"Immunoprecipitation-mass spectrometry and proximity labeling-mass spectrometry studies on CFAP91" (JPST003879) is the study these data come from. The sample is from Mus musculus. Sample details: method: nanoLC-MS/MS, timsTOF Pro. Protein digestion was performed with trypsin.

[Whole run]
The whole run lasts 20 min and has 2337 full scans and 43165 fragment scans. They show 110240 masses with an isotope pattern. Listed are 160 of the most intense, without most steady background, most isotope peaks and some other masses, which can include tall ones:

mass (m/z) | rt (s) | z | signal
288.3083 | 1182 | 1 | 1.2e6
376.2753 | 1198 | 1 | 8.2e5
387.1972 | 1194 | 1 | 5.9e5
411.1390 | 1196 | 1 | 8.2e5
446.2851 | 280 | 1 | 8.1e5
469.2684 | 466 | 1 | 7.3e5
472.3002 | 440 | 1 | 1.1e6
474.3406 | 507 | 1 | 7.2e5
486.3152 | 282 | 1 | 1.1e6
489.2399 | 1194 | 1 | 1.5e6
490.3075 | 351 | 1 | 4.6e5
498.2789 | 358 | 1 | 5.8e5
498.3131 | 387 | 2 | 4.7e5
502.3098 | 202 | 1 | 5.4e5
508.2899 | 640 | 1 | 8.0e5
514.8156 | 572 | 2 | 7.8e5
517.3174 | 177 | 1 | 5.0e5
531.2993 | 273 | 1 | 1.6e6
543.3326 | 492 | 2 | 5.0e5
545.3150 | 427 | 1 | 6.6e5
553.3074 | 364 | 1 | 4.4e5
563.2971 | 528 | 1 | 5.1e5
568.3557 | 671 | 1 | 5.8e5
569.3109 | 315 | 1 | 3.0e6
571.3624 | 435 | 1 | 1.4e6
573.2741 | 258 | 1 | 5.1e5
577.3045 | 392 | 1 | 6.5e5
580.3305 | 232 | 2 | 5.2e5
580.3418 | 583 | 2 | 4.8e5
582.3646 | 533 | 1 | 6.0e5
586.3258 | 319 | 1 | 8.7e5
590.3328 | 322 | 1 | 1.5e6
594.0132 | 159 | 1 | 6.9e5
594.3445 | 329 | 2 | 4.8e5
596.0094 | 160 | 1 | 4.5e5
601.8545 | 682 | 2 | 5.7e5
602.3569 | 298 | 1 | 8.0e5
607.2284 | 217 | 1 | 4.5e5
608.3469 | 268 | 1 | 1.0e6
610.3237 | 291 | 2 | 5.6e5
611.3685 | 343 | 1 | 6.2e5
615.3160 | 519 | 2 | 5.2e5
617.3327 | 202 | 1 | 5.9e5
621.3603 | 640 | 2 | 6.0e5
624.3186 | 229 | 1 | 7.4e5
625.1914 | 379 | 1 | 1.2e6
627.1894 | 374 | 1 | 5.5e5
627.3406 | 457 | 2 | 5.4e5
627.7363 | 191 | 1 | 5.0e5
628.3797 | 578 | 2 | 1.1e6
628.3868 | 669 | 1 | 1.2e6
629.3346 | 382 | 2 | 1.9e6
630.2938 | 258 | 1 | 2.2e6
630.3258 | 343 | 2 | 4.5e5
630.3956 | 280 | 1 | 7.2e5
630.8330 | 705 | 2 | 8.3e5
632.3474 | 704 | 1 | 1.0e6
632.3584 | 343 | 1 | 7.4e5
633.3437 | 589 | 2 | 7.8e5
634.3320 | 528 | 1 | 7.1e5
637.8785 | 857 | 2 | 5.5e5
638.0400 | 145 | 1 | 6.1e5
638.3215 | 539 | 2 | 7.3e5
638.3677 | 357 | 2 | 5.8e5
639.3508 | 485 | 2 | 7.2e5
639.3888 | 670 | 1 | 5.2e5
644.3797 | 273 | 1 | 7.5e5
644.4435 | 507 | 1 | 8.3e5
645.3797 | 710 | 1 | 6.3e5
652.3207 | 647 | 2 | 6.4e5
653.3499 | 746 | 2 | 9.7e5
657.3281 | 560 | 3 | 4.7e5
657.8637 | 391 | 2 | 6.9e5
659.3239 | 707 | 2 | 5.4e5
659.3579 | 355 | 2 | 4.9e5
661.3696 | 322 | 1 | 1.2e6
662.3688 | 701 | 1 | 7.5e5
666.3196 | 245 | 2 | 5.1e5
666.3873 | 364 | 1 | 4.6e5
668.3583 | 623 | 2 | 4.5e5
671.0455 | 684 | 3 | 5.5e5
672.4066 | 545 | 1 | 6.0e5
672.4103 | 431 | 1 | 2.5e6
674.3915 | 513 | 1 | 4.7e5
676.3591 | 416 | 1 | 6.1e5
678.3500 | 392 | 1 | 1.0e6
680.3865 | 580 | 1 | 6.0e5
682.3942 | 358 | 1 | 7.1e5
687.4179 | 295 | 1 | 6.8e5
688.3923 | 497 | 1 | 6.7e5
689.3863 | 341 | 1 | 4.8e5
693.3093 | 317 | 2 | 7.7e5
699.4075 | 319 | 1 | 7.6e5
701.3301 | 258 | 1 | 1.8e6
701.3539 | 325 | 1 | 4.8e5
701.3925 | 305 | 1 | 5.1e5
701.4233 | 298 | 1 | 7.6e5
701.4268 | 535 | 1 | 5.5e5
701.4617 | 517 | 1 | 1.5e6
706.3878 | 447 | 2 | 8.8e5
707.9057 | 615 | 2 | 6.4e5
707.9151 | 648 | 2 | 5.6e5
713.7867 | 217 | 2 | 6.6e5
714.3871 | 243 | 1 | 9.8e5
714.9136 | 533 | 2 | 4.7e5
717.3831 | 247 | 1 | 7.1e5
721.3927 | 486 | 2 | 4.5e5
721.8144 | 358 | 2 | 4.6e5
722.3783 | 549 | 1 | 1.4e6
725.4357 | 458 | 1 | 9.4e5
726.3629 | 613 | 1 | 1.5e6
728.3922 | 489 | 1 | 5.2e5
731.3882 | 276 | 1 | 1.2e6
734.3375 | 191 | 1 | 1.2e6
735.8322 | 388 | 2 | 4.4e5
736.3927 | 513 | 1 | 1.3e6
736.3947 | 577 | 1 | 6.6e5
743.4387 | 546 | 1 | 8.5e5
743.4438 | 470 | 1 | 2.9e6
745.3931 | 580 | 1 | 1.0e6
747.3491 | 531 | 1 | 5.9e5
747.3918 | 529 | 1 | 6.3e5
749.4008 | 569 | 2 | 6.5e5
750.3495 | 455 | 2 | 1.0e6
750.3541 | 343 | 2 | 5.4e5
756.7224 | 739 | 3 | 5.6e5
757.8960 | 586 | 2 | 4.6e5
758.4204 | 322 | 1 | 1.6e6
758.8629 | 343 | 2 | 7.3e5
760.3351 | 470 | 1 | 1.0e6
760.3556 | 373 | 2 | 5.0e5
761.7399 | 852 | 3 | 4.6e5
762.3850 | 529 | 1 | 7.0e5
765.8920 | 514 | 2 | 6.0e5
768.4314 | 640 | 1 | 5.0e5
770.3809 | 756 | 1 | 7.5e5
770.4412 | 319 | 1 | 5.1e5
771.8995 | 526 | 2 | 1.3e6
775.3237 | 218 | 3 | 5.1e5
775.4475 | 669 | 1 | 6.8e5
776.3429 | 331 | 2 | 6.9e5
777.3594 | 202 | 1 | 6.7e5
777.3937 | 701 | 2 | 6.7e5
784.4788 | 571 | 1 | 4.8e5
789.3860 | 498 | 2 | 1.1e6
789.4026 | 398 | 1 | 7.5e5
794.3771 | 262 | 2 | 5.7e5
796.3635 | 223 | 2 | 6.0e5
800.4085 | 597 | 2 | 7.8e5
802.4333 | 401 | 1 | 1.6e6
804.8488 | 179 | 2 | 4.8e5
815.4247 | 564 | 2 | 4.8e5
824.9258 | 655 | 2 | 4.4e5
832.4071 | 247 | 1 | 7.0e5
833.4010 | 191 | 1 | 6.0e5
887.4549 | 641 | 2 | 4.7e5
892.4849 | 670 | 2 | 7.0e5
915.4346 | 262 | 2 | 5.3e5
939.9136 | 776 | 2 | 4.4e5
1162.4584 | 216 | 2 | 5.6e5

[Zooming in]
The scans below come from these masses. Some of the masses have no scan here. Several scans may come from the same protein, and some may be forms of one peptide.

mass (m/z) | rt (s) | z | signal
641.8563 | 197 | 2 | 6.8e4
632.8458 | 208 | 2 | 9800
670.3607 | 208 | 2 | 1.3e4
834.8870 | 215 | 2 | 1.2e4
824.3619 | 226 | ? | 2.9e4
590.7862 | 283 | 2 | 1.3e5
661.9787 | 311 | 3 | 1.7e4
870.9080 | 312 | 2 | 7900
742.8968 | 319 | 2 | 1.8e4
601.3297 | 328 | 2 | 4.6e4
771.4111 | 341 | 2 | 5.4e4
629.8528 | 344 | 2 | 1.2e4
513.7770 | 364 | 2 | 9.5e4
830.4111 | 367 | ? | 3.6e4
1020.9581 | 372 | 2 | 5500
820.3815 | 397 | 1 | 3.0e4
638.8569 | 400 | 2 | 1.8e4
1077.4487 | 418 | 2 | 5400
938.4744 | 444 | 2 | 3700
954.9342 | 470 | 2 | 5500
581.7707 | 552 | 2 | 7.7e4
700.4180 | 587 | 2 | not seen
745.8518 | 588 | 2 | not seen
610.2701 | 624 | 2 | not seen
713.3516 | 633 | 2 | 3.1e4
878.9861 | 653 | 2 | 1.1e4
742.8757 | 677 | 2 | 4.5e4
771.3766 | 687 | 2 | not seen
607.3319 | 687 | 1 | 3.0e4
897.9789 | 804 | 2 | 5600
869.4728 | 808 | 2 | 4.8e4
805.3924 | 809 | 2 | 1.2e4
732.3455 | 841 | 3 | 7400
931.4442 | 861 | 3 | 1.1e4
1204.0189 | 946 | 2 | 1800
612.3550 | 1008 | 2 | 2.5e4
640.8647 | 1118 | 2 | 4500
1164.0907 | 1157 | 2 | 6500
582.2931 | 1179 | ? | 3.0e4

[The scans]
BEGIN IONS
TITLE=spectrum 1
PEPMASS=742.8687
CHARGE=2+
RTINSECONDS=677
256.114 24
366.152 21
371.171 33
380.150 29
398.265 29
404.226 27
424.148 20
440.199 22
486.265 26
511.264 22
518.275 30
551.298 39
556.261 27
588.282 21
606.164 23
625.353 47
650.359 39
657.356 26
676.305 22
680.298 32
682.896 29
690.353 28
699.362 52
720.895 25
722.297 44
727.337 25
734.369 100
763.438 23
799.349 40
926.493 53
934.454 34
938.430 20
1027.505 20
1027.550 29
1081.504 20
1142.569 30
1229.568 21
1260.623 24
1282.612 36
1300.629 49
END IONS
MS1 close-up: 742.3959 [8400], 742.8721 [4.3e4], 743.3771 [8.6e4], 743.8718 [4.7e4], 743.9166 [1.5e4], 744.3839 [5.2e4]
Best candidate: SPASDTYIVFGEAK [secure, 99%]
Matched peaks: y6 650.359 | y13-H2O++ 690.353 | y13++ 699.362 | b7 722.297 | y7 763.438 | y8 926.493 | b9 934.454 | y9 1027.550 | b10 1081.504 | y10 1142.569 | y12-H2O 1282.612 | y12 1300.629

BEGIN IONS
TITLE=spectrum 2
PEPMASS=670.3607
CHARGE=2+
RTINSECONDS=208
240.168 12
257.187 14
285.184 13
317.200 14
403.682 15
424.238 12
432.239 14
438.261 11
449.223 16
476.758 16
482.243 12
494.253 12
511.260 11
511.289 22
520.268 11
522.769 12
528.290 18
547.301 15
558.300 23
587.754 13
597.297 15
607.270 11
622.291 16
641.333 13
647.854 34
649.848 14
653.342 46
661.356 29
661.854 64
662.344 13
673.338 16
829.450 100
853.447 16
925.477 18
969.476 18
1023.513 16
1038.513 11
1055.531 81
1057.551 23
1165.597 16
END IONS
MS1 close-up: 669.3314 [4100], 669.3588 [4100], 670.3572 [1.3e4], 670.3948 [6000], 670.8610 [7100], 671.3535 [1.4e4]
Best candidate: [+57.0215]-RAPEPTTAAAAAR [outside chance, 35%]
Matched peaks: b4 511.260 | precursor-H2O++ 661.356 | precursor-NH3++ 661.854 | y9 829.450 | b10 1023.513 | y11-NH3 1038.513 | y11 1055.531 | b12 1165.597

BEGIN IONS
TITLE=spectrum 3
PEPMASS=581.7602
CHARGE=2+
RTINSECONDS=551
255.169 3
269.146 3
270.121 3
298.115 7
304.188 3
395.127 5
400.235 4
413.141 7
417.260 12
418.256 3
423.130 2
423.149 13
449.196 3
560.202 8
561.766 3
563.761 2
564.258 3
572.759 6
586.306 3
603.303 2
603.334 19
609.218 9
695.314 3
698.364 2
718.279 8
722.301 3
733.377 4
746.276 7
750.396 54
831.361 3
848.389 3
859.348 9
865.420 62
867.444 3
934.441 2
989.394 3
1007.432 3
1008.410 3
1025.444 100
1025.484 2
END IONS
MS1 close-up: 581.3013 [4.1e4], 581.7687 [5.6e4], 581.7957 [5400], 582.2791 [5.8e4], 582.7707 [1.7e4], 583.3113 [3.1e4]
Best candidate: HC[+57.0215]DFWLER [secure, 99%]
Matched peaks: b4 560.202 | precursor-H2O++ 572.759 | y4-NH3 586.306 | y4 603.334 | C[+57.0215]DFW internal 609.218 | a5 718.279 | y5-NH3 733.377 | b5 746.276 | y5 750.396 | a6 831.361 | y6-NH3 848.389 | b6 859.348 | y6 865.420 | y7-H2O 1007.432 | y7-NH3 1008.410 | y7 1025.444

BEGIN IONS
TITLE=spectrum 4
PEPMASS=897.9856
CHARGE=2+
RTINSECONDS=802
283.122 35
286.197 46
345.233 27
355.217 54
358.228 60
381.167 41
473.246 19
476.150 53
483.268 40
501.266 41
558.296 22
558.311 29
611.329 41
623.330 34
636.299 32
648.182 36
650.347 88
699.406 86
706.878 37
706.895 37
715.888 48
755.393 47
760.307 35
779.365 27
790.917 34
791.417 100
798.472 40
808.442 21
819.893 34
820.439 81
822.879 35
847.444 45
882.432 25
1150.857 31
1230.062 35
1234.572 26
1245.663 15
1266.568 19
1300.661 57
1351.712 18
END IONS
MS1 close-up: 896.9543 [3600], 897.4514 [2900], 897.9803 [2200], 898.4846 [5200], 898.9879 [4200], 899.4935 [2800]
Best candidate: TLASAGGPDNLVLLD[+57.0215]PGK [outside chance, 35%]
Matched peaks: b6 501.266 | b7 558.296 | y6 699.406 | y15++ 755.393 | y16++ 790.917 | y7 798.472 | y17++ 847.444 | y13 1351.712

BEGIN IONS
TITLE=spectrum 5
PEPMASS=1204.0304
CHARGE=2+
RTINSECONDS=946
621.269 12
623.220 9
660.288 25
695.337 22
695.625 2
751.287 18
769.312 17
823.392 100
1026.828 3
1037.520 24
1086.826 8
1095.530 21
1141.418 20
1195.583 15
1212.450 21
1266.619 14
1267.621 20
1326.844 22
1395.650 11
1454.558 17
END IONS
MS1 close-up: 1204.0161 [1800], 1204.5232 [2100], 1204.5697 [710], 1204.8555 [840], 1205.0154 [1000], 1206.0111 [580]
Best candidate: [+57.0215]-NAFAC[+57.0215]FDEEATGTIQEDYLR [outside chance, 30%]
Matched peaks: y5 695.337 | b6-NH3 751.287 | y6 823.392 | y8 1037.520 | b9 1141.418 | y10 1195.583 | b10 1212.450 | y11 1266.619 | y11 isotope 1267.621 | y12 1395.650 | b13-NH3 1454.558

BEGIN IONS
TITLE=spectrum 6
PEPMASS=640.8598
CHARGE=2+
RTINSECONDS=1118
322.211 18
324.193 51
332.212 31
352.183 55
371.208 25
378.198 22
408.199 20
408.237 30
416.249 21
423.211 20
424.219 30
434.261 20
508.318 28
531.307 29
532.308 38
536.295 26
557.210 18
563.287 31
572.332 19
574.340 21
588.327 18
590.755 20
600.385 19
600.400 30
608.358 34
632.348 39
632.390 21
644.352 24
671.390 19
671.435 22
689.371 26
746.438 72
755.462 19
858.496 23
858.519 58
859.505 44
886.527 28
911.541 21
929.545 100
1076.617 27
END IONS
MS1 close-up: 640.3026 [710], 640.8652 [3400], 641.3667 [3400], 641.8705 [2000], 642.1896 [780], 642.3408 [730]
Best candidate: [+57.0215]-FFALLTPTWK [probable, 85%]
Matched peaks: b3 423.211 | y4 531.307 | b4 536.295 | y5 632.348 | y7 858.519 | y8-H2O 911.541 | y8 929.545 | y9 1076.617

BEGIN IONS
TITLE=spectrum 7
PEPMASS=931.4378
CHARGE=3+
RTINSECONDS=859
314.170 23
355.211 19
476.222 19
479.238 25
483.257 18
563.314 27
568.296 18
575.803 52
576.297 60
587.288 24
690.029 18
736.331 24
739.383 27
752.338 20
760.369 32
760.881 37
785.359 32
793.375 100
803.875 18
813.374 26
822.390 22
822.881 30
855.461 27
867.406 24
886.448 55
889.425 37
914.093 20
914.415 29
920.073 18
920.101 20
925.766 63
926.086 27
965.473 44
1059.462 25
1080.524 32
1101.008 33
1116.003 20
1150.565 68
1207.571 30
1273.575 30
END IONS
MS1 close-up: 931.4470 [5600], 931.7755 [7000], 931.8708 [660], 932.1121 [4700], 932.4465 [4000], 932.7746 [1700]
Best candidate: HTGPGILSMANAGPNTN[+0.9840]GSQFFIC[+57.0215]TAK [favoured, 75%]; alternatively HTGPGILSMANAGPNTNGSQ[+0.9840]FFIC[+57.0215]TAK [outside chance, 10%]
Matched peaks (best match): y13-NH3++ 736.331 | y6 739.383 | b16++ 760.369 | y14++ 793.375 | y15-NH3++ 813.374 | y7 886.448 | y17++ 914.415 | precursor-NH3+++ 925.766 | b10 965.473 | b22++ 1101.008 | b12 1150.565 | b13 1207.571 | y11 1273.575

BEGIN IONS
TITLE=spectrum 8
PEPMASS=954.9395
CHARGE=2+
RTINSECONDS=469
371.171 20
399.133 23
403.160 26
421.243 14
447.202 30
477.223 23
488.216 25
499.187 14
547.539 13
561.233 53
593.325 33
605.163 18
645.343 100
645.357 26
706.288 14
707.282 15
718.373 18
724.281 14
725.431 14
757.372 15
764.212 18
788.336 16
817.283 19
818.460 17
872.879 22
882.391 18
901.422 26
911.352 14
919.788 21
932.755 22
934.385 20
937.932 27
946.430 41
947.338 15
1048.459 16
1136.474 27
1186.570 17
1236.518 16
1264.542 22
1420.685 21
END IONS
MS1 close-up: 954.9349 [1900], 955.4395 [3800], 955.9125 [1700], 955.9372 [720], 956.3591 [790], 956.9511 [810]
Best candidate: SEGDTAYGQQVQPNTWK [uncertain, 60%]
Matched peaks: y5 645.343 | b7 724.281 | precursor-NH3++ 946.430 | b11 1136.474 | b12 1264.542

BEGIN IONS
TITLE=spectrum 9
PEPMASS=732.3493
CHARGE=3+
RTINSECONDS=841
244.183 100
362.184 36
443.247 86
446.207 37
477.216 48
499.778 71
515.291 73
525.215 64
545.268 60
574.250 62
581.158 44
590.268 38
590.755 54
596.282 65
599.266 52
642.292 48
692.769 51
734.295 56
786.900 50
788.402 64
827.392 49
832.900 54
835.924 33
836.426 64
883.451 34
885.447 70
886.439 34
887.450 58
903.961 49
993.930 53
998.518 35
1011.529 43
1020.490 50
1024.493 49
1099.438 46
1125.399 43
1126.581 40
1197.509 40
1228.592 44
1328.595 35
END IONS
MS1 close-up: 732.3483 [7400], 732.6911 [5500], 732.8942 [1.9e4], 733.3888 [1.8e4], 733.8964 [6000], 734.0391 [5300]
Best candidate: FDFDVSDDKQLPC[+57.0215]LVGDPK [probable, 90%]
Matched peaks: y9++ 499.778 | y5 515.291 | b10-NH3++ 590.755 | b10++ 599.266 | PC[+57.0215]LVGD internal 642.292 | y7 788.402 | y15++ 835.924 | y15++ isotope 836.426 | y8 885.447 | y9 998.518 | y18++ 1024.493 | y10 1126.581 | b10 1197.509

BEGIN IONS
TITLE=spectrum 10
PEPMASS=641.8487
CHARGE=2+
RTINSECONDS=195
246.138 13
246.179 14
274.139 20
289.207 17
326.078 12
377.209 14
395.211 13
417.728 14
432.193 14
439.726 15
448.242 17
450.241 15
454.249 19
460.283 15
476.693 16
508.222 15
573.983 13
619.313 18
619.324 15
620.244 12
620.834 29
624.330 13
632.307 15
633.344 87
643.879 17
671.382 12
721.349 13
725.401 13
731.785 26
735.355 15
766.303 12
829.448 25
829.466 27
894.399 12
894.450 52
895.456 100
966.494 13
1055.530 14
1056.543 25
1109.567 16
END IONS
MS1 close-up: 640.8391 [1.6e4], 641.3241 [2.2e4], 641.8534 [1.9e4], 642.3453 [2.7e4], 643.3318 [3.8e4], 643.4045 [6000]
Best candidate: RAPEPTTAAAAAR [probable, 90%]
Matched peaks: TTA internal 274.139 | b9-NH3++ 439.726 | b9++ 448.242 | b4 454.249 | precursor-NH3++ 633.344 | y9 829.448 | b9 895.456 | b10 966.494 | y11 1055.530 | y12-NH3 1109.567

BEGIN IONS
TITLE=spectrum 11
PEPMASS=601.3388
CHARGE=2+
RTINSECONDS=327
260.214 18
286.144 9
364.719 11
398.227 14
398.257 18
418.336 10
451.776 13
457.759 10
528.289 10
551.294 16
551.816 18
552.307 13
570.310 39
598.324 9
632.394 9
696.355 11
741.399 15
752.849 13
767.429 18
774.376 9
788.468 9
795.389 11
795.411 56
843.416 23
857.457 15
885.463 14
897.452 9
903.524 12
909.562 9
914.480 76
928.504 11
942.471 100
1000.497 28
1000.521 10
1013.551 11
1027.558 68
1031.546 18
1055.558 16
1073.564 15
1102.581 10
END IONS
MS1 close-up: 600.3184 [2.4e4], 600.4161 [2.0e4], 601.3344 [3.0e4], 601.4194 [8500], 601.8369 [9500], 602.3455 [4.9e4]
Best candidate: VAENRPGAFIK [secure, 99%]
Matched peaks: b10++ 528.289 | b5 570.310 | y7 788.468 | b8 795.411 | a9 914.480 | b9 942.471 | y9-H2O 1013.551 | a10 1027.558 | y9 1031.546 | b10 1055.558 | y10 1102.581

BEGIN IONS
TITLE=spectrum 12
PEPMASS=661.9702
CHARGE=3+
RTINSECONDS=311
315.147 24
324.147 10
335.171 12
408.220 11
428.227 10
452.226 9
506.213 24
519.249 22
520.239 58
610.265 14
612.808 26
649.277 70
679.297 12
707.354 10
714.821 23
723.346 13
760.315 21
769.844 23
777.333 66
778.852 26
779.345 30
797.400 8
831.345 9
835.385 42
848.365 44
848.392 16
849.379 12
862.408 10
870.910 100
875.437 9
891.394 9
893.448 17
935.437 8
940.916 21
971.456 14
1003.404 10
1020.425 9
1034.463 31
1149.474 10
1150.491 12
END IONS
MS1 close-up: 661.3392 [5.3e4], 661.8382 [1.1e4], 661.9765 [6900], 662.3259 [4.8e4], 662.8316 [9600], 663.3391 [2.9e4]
Best candidate: NEAIQAAHDSVAQEGQC[+57.0215]R [secure, 99%]
Matched peaks: y4 520.239 | y5 649.277 | y12++ 679.297 | y13++ 714.821 | y6-NH3 760.315 | y14-H2O++ 769.844 | y6 777.333 | y14++ 778.852 | y7-NH3 831.345 | y15++ 835.385 | y7 848.365 | y16-NH3++ 862.408 | y16++ 870.910 | y17++ 935.437 | b10-NH3 1020.425 | y9 1034.463 | y10 1149.474

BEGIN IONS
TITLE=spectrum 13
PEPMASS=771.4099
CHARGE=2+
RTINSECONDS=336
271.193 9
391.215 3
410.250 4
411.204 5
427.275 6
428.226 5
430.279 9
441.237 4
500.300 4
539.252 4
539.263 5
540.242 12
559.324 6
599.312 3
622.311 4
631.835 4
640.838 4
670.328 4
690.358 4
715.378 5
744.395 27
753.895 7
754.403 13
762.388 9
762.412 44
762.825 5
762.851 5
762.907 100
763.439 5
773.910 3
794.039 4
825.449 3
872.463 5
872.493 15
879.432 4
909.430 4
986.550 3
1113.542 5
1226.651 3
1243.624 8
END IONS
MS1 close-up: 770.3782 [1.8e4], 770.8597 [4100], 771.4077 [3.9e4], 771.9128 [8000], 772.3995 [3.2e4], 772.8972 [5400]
Best candidate: unidentified

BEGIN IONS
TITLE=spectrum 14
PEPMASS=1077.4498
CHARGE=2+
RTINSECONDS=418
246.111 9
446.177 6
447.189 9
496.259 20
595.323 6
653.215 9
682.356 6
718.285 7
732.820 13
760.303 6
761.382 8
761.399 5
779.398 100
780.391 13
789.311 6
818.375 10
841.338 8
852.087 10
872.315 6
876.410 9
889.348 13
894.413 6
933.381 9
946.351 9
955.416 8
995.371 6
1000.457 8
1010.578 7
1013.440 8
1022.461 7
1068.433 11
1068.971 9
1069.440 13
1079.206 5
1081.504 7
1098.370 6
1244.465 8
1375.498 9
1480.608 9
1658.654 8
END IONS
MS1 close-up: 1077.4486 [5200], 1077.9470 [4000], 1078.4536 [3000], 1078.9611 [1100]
Best candidate: MNAENNNTGEGQDPSVFSDK [probable, 90%]
Matched peaks: b4 446.177 | y7-H2O 761.382 | y7 779.398 | b8-NH3 872.315 | y8-H2O 876.410 | b8 889.348 | y8 894.413 | b9 946.351 | y9 1022.461 | precursor-H2O++ 1068.433 | b13 1375.498 | b16 1658.654

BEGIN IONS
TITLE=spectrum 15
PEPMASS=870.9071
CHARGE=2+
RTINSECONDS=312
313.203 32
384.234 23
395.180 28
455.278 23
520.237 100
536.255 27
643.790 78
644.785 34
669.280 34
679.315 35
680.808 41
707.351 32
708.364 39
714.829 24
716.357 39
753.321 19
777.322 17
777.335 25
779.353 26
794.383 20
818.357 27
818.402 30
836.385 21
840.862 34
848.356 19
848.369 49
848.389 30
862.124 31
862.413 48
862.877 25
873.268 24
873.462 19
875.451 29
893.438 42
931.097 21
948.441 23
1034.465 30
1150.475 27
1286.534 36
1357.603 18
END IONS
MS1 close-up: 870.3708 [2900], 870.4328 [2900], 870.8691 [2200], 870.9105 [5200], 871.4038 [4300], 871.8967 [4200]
Compared with scan 12, the neutral mass is about 243.09 Da lighter. The two peak together, so the shorter may have broken off the longer in the ion source. Shared peaks include that scan's y4, y6, y7, y9 and y13++.
Best candidate: AIQAAHDSVAQEGQC[+57.0215]R [secure, 99%]
Matched peaks: b4 384.234 | y4 520.237 | y11++ 643.790 | y12++ 679.315 | b7 707.351 | y13++ 714.829 | y6 777.335 | b8 794.383 | y7 848.369 | precursor-NH3++ 862.413 | b9-H2O 875.451 | b9 893.438 | y9 1034.465 | y11 1286.534 | y12 1357.603

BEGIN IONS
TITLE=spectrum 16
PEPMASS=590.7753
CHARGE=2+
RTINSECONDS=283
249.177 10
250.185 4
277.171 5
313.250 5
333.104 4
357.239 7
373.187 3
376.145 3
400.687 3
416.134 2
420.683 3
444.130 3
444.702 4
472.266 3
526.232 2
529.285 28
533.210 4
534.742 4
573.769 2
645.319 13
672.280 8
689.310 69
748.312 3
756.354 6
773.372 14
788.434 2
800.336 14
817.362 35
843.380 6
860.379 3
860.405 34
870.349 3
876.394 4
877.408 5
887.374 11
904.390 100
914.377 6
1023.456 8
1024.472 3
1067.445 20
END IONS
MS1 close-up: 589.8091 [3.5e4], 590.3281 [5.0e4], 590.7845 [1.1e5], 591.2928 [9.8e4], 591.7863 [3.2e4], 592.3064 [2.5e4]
Best candidate: IYEEDQVER [probable, 85%]
Matched peaks: b7-NH3 860.379 | b7 877.408 | y7-NH3 887.374 | y7 904.390 | y8 1067.445

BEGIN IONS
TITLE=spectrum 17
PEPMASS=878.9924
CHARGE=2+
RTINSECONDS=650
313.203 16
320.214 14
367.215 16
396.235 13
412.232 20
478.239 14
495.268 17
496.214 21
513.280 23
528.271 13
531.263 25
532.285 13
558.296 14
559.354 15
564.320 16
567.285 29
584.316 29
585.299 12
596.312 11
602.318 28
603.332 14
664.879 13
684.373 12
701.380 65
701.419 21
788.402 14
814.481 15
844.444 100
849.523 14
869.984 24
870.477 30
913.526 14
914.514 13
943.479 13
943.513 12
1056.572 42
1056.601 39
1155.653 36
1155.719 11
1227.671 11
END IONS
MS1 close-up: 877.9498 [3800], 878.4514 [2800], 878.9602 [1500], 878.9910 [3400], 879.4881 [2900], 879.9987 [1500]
Best candidate: [+57.0215]-LGTTTAVIVGHYQLAR [outside chance, 25%]
Matched peaks: b6 602.318 | b7 701.380 | b8 814.481 | y7 844.444 | precursor-H2O++ 869.984 | precursor-NH3++ 870.477 | b9 913.526 | y8 943.513 | y9 1056.601 | y10 1155.653

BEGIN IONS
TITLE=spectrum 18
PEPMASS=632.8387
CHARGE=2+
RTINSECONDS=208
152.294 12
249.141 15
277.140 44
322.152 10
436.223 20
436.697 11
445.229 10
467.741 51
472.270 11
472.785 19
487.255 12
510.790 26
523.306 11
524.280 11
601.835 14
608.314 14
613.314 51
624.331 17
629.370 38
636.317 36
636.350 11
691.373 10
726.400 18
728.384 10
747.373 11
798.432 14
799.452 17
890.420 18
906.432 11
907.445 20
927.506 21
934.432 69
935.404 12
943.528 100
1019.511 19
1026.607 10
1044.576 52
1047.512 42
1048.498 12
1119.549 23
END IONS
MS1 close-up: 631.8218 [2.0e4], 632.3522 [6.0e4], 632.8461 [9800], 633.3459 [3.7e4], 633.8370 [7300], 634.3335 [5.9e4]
Best candidate: [+57.0215]-YTGTRPSNLAK [probable, 90%]
Matched peaks: y9++ 472.270 | a5 608.314 | precursor-NH3++ 624.331 | y6 629.370 | b5 636.317 | b8 934.432 | y9 943.528 | y10 1044.576 | b9 1047.512

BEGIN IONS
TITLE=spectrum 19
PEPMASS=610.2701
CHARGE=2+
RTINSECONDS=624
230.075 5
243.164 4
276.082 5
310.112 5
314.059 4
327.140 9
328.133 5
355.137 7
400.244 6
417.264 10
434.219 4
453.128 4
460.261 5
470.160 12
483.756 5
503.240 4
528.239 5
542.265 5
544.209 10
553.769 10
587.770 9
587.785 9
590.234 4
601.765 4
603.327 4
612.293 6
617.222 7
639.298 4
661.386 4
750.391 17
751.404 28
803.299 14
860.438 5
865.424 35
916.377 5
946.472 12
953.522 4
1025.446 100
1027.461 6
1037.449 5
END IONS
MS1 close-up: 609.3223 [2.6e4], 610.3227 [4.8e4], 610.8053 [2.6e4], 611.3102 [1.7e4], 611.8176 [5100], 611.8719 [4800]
Compared with scan 3, this peptide measures about 57.02 Da heavier. The peaks in common include scan 3's y4, y5, y6 and y7. Moved by the same mass: that scan's b4 to 617.222, b5 to 803.299, b6 to 916.377.
Best candidate: [+57.0215]-HC[+57.0215]DFWLER [uncertain, 55%]; alternatively H[+57.0215]C[+57.0215]DFWLER [outside chance, 35%]
Matched peaks (best match): precursor-NH3++ 601.765 | y4 603.327 | b4 617.222 | y5 750.391 | b5 803.299 | y6 865.424 | b6 916.377 | y7 1025.446

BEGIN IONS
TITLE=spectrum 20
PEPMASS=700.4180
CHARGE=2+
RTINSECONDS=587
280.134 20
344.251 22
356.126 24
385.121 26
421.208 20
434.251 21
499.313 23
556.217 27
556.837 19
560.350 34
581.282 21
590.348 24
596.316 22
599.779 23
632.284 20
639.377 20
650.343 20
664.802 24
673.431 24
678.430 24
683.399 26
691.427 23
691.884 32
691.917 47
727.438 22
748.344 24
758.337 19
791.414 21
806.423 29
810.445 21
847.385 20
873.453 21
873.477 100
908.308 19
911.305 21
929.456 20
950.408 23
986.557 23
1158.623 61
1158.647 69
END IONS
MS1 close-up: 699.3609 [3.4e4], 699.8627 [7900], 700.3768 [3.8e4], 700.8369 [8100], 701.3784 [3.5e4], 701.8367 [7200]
Best candidate: KLTALEINQITR [probable, 90%]
Matched peaks: b6-NH3 639.377 | precursor-NH3++ 691.917 | y7 873.477 | y8 986.557 | y10 1158.647

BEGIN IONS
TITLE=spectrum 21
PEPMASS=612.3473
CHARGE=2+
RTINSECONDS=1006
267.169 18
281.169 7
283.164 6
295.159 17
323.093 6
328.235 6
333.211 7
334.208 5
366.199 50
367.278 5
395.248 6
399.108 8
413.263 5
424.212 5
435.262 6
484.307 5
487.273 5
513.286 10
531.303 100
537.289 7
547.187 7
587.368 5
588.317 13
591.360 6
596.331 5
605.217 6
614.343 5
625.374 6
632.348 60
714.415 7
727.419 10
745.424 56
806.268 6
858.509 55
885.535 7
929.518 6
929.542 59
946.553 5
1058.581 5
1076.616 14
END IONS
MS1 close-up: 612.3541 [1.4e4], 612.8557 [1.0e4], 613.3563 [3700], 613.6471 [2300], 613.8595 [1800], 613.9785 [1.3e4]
Relative to scan 6, this peptide measures about 57.02 Da lighter. Shared peaks include that scan's y7, y8 and y9.
Best candidate: FFALLTPTWK [secure, 99%]
Matched peaks: y4-H2O 513.286 | y6-H2O 727.419 | y6 745.424 | y7 858.509 | y8 929.542 | y9 1076.616

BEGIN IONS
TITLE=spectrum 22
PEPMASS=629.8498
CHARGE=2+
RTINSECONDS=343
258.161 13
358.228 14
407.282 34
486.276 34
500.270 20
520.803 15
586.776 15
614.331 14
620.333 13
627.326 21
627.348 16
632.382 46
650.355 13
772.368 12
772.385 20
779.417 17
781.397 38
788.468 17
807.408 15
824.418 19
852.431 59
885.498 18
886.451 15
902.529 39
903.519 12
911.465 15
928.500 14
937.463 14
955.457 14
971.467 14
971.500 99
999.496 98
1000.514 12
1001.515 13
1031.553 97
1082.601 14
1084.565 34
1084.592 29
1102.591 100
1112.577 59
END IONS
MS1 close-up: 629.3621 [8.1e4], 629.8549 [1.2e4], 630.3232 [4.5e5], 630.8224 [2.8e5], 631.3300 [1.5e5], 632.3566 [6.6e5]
Compared with scan 11, the neutral mass is about 57.02 Da heavier. The peaks in common include scan 11's y7, y9 and y10. Shifted by that mass: that scan's b5 to 627.326, b8 to 852.431, b9 to 999.496, b10 to 1112.577.
Best candidate: [+57.0215]-VAENRPGAFIK [probable, 85%]
Matched peaks: b5 627.326 | y6 632.382 | b7 781.397 | y7 788.468 | b8 852.431 | y8-NH3 885.498 | y8 902.529 | a9 971.500 | b9 999.496 | y9 1031.553 | y10-H2O 1084.592 | y10 1102.591 | b10 1112.577

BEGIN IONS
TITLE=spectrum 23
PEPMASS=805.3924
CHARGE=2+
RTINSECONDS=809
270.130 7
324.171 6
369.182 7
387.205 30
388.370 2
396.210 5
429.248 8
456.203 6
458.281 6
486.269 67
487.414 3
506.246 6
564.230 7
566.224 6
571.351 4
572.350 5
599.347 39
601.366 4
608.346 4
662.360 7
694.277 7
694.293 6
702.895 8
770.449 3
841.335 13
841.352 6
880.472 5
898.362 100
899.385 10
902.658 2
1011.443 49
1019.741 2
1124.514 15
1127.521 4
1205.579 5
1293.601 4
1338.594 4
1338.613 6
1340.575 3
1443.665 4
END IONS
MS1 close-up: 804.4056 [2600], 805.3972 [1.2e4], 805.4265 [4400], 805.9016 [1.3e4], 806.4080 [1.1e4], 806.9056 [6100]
Best candidate: no reliable match

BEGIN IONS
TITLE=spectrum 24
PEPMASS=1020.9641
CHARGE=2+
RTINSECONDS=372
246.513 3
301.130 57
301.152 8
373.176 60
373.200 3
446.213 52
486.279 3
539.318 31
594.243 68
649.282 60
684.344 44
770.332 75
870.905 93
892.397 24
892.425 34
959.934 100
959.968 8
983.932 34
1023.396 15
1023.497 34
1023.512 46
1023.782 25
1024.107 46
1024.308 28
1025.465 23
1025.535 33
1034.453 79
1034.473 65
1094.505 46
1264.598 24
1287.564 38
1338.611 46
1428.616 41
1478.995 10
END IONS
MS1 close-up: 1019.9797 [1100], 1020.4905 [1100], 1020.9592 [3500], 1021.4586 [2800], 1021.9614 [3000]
Best candidate: [+57.0215]-NEAIQAAHDSVAQEGQC[+57.0215]R [outside chance, 20%]; alternatively NE[+57.0215]AIQAAHDSVAQEGQC[+57.0215]R [outside chance, 15%]
Matched peaks (best match): DSVA internal 373.176 | y5 649.282 | b6 684.344 | y14-NH3++ 770.332 | y16++ 870.905 | b8 892.425 | y9 1034.473 | b10 1094.505 | b12 1264.598 | y13 1428.616

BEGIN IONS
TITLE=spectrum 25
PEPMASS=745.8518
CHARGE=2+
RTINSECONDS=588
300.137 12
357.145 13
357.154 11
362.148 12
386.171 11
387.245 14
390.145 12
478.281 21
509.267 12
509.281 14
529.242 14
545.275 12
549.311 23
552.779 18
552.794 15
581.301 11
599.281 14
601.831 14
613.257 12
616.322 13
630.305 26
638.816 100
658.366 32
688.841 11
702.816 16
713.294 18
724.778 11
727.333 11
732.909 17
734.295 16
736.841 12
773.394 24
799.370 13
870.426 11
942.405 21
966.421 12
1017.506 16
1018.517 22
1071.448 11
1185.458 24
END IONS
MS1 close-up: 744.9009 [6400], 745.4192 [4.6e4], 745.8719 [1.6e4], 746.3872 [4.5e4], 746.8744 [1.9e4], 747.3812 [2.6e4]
Best candidate: DVN[+0.9840]GSPFSHAPSFK [uncertain, 60%]
Matched peaks: y9++ 509.267 | y5 549.311 | y10++ 552.779 | y11++ 581.301 | y12-NH3++ 630.305 | y12++ 638.816 | precursor-H2O++ 736.841 | y7 773.394 | b9 942.405 | y9 1017.506

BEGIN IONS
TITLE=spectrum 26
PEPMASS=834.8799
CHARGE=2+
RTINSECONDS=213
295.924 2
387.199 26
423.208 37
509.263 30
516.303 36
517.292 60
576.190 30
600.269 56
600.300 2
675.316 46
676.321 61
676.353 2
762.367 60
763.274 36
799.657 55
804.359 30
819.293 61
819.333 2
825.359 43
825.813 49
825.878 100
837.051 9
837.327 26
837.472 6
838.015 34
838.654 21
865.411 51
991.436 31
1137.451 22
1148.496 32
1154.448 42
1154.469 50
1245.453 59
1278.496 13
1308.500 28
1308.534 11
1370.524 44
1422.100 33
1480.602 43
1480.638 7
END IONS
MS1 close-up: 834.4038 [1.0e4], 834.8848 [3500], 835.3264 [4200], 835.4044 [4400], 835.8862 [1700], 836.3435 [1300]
Best candidate: [+57.0215]-LKSEC[+57.0215]ESQEC[+57.0215]ITK [outside chance, 30%]
Matched peaks: b5 675.316 | b6 804.359 | precursor-H2O++ 825.878 | y7 865.411 | y9-NH3 1137.451 | b9 1148.496 | b10 1308.534 | y12-H2O 1480.638

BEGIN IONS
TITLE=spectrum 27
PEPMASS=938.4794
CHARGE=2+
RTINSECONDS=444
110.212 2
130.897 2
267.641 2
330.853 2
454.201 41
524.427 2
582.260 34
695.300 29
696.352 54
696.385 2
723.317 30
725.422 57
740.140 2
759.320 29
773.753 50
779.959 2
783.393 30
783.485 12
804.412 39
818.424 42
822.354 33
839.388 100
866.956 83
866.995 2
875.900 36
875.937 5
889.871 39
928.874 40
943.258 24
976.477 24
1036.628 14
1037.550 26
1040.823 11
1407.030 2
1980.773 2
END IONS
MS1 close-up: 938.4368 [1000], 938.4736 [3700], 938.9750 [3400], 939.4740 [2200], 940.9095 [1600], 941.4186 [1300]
Best candidate: [+57.0215]-SPPDQSAVPNTPPSTPVK [uncertain, 40%]
Matched peaks: b4 454.201 | b5 582.260 | y7 725.422 | b8-NH3 822.354 | b8 839.388 | y10 1037.550

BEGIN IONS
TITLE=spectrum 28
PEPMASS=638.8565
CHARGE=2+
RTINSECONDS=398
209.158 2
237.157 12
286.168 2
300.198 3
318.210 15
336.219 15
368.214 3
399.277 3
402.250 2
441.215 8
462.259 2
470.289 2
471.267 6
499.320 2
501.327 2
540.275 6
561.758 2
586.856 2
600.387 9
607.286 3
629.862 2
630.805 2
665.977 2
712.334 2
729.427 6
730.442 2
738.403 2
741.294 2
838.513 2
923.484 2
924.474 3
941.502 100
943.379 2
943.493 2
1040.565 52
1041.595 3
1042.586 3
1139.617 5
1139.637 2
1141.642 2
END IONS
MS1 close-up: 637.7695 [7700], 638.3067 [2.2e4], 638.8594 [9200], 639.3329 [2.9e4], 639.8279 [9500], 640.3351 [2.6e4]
Best candidate: NFC[+57.0215]RVVVRAR [probable, 90%]
Matched peaks: y3 402.250 | y4 501.327 | y5 600.387 | precursor-H2O++ 629.862

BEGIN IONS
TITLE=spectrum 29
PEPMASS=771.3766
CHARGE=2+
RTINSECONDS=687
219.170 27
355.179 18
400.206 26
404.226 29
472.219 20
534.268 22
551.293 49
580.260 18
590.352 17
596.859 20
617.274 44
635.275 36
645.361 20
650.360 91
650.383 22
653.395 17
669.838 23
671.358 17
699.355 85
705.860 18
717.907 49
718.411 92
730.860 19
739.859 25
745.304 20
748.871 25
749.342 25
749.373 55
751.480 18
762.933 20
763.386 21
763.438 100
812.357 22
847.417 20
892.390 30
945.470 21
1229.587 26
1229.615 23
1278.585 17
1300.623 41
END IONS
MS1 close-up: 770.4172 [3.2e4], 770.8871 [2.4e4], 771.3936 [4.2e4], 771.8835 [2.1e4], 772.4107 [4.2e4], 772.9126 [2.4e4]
Best candidate: [+57.0215]-SPASDTYIVFGEAK [uncertain, 40%]
Matched peaks: y5-NH3 534.268 | y5 551.293 | PASDTY internal 635.275 | y6 650.360 | y13++ 699.355 | y7 763.438 | b8 892.390 | y11 1229.615 | y12 1300.623

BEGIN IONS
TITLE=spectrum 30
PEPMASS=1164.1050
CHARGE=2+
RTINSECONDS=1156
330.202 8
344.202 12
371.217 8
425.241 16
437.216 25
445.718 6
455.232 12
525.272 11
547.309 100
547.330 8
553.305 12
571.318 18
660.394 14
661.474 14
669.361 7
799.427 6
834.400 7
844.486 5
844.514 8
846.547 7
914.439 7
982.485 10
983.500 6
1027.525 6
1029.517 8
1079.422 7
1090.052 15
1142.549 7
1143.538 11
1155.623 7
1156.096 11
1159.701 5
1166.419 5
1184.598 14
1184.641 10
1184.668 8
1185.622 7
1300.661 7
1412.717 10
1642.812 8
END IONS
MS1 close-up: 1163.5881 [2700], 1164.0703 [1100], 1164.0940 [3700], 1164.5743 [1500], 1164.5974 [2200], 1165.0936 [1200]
Best candidate: not identified

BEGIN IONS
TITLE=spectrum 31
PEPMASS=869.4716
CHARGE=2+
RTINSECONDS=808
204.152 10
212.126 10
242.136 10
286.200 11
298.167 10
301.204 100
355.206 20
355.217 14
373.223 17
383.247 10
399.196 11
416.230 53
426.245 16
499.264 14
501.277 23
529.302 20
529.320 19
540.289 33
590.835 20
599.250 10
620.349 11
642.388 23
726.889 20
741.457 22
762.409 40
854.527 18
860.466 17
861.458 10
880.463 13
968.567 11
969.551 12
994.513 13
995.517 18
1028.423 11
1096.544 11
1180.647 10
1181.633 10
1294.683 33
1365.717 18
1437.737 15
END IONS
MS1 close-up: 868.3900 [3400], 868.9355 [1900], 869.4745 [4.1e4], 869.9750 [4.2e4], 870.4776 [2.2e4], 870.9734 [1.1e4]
Best candidate: TLASAGGPDNLVLLDPGK [secure, 99%]
Matched peaks: y5 529.302 | y11++ 590.835 | y6 642.388 | y15++ 726.889 | y7 741.457 | y16++ 762.409 | y8 854.527 | precursor-H2O++ 860.466 | y9 968.567 | b12 1096.544 | y11 1180.647 | y13 1294.683 | y14 1365.717 | b15 1437.737

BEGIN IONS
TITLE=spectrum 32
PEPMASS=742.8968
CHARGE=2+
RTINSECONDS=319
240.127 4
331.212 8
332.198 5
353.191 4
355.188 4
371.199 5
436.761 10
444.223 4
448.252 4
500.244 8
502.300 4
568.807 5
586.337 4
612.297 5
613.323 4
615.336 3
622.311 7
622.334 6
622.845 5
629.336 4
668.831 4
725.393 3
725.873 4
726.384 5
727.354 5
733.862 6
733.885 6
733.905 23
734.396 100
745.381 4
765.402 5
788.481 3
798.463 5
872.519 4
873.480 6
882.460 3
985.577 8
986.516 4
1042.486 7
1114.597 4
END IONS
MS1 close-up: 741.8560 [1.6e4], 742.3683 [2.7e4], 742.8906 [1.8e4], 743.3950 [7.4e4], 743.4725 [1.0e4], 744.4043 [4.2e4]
Best candidate: QIEELKGQEVSPK [probable, 90%]
Matched peaks: b3-H2O 353.191 | b3 371.199 | b4 500.244 | b10-H2O++ 568.807 | b5 613.323 | y11++ 622.334 | y7-H2O 726.384 | y7-NH3 727.354 | precursor-H2O++ 733.905 | precursor-NH3++ 734.396 | y9 985.577 | y10 1114.597

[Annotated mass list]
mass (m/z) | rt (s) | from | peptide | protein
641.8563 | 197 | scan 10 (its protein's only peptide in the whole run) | RAPEPTTAAAAAR | Cypt12 (rests on one peptide)
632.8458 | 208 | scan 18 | [+57.0215]-YTGTRPSNLAK | Ugt1a7 (or a close relative)
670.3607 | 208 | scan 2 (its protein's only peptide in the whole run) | [+57.0215]-RAPEPTTAAAAAR (only a guess) | Cypt12, if the peptide is right (rests on one peptide)
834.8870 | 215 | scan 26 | [+57.0215]-LKSEC[+57.0215]ESQEC[+57.0215]ITK (only a guess) | Lancl2, if the peptide is right
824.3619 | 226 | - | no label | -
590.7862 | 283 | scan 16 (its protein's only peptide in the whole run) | IYEEDQVER | Mns1 (rests on one peptide)
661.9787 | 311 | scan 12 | NEAIQAAHDSVAQEGQC[+57.0215]R | Uchl1
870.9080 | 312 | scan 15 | AIQAAHDSVAQEGQC[+57.0215]R | Uchl1
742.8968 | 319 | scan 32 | QIEELKGQEVSPK | Uchl1
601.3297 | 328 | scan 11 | VAENRPGAFIK | Prnd
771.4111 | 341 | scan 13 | no label | -
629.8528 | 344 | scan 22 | [+57.0215]-VAENRPGAFIK | Prnd
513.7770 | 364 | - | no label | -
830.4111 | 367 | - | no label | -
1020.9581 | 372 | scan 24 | [+57.0215]-NEAIQAAHDSVAQEGQC[+57.0215]R (only a guess) | Uchl1, if the peptide is right
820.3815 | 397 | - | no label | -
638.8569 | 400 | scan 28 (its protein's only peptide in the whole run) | NFC[+57.0215]RVVVRAR | Nalcn (rests on one peptide)
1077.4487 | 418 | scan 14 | MNAENNNTGEGQDPSVFSDK | Cyp17a1
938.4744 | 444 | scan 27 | [+57.0215]-SPPDQSAVPNTPPSTPVK (only a guess) | Add1, if the peptide is right
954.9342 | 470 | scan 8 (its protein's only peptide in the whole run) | SEGDTAYGQQVQPNTWK (uncertain) | Lpp, if the peptide is right (rests on one peptide)
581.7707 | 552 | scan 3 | HC[+57.0215]DFWLER | Prnd
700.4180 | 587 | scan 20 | KLTALEINQITR | Wdr35
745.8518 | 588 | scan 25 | DVN[+0.9840]GSPFSHAPSFK (uncertain) | Fbxo30, if the peptide is right
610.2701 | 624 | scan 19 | [+57.0215]-HC[+57.0215]DFWLER (site uncertain) | Prnd
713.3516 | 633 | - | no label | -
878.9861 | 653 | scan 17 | [+57.0215]-LGTTTAVIVGHYQLAR (only a guess) | Cyp17a1, if the peptide is right
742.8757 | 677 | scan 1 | SPASDTYIVFGEAK | Naca
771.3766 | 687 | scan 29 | [+57.0215]-SPASDTYIVFGEAK (only a guess) | Naca, if the peptide is right
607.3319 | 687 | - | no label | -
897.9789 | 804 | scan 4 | TLASAGGPDNLVLLD[+57.0215]PGK (only a guess) | Add1, if the peptide is right
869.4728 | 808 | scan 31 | TLASAGGPDNLVLLDPGK | Add1
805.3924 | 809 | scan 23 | no label | -
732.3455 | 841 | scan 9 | FDFDVSDDKQLPC[+57.0215]LVGDPK | Cyp17a1
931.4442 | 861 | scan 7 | HTGPGILSMANAGPNTN[+0.9840]GSQFFIC[+57.0215]TAK (site uncertain) | Ppia
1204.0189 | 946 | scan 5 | [+57.0215]-NAFAC[+57.0215]FDEEATGTIQEDYLR (only a guess) | Myl12b, if the peptide is right
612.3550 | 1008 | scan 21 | FFALLTPTWK | Acrbp
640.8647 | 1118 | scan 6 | [+57.0215]-FFALLTPTWK | Acrbp
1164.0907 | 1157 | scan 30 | no label | -
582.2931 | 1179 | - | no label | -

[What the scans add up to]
- Scans 3, 11, 19 and 22: 2 peptides of Prion-like protein doppel (Prnd, Q9QUG3). These scans cover residues 52-62 and 147-154 of its 179 residues.
- Scans 9 and 14: 2 peptides of Steroid 17-alpha-hydroxylase/17,20 lyase (Cyp17a1, P27786). These scans cover residues 270-289 and 462-480 of its 507 residues. Scan 17 may belong here too.
- Scans 12, 15 and 32: 3 peptides of Ubiquitin carboxyl-terminal hydrolase isozyme L1 (Uchl1, Q9R0P9). These scans cover residues 66-78 and 136-153 of its 223 residues. Scan 24 may belong here too.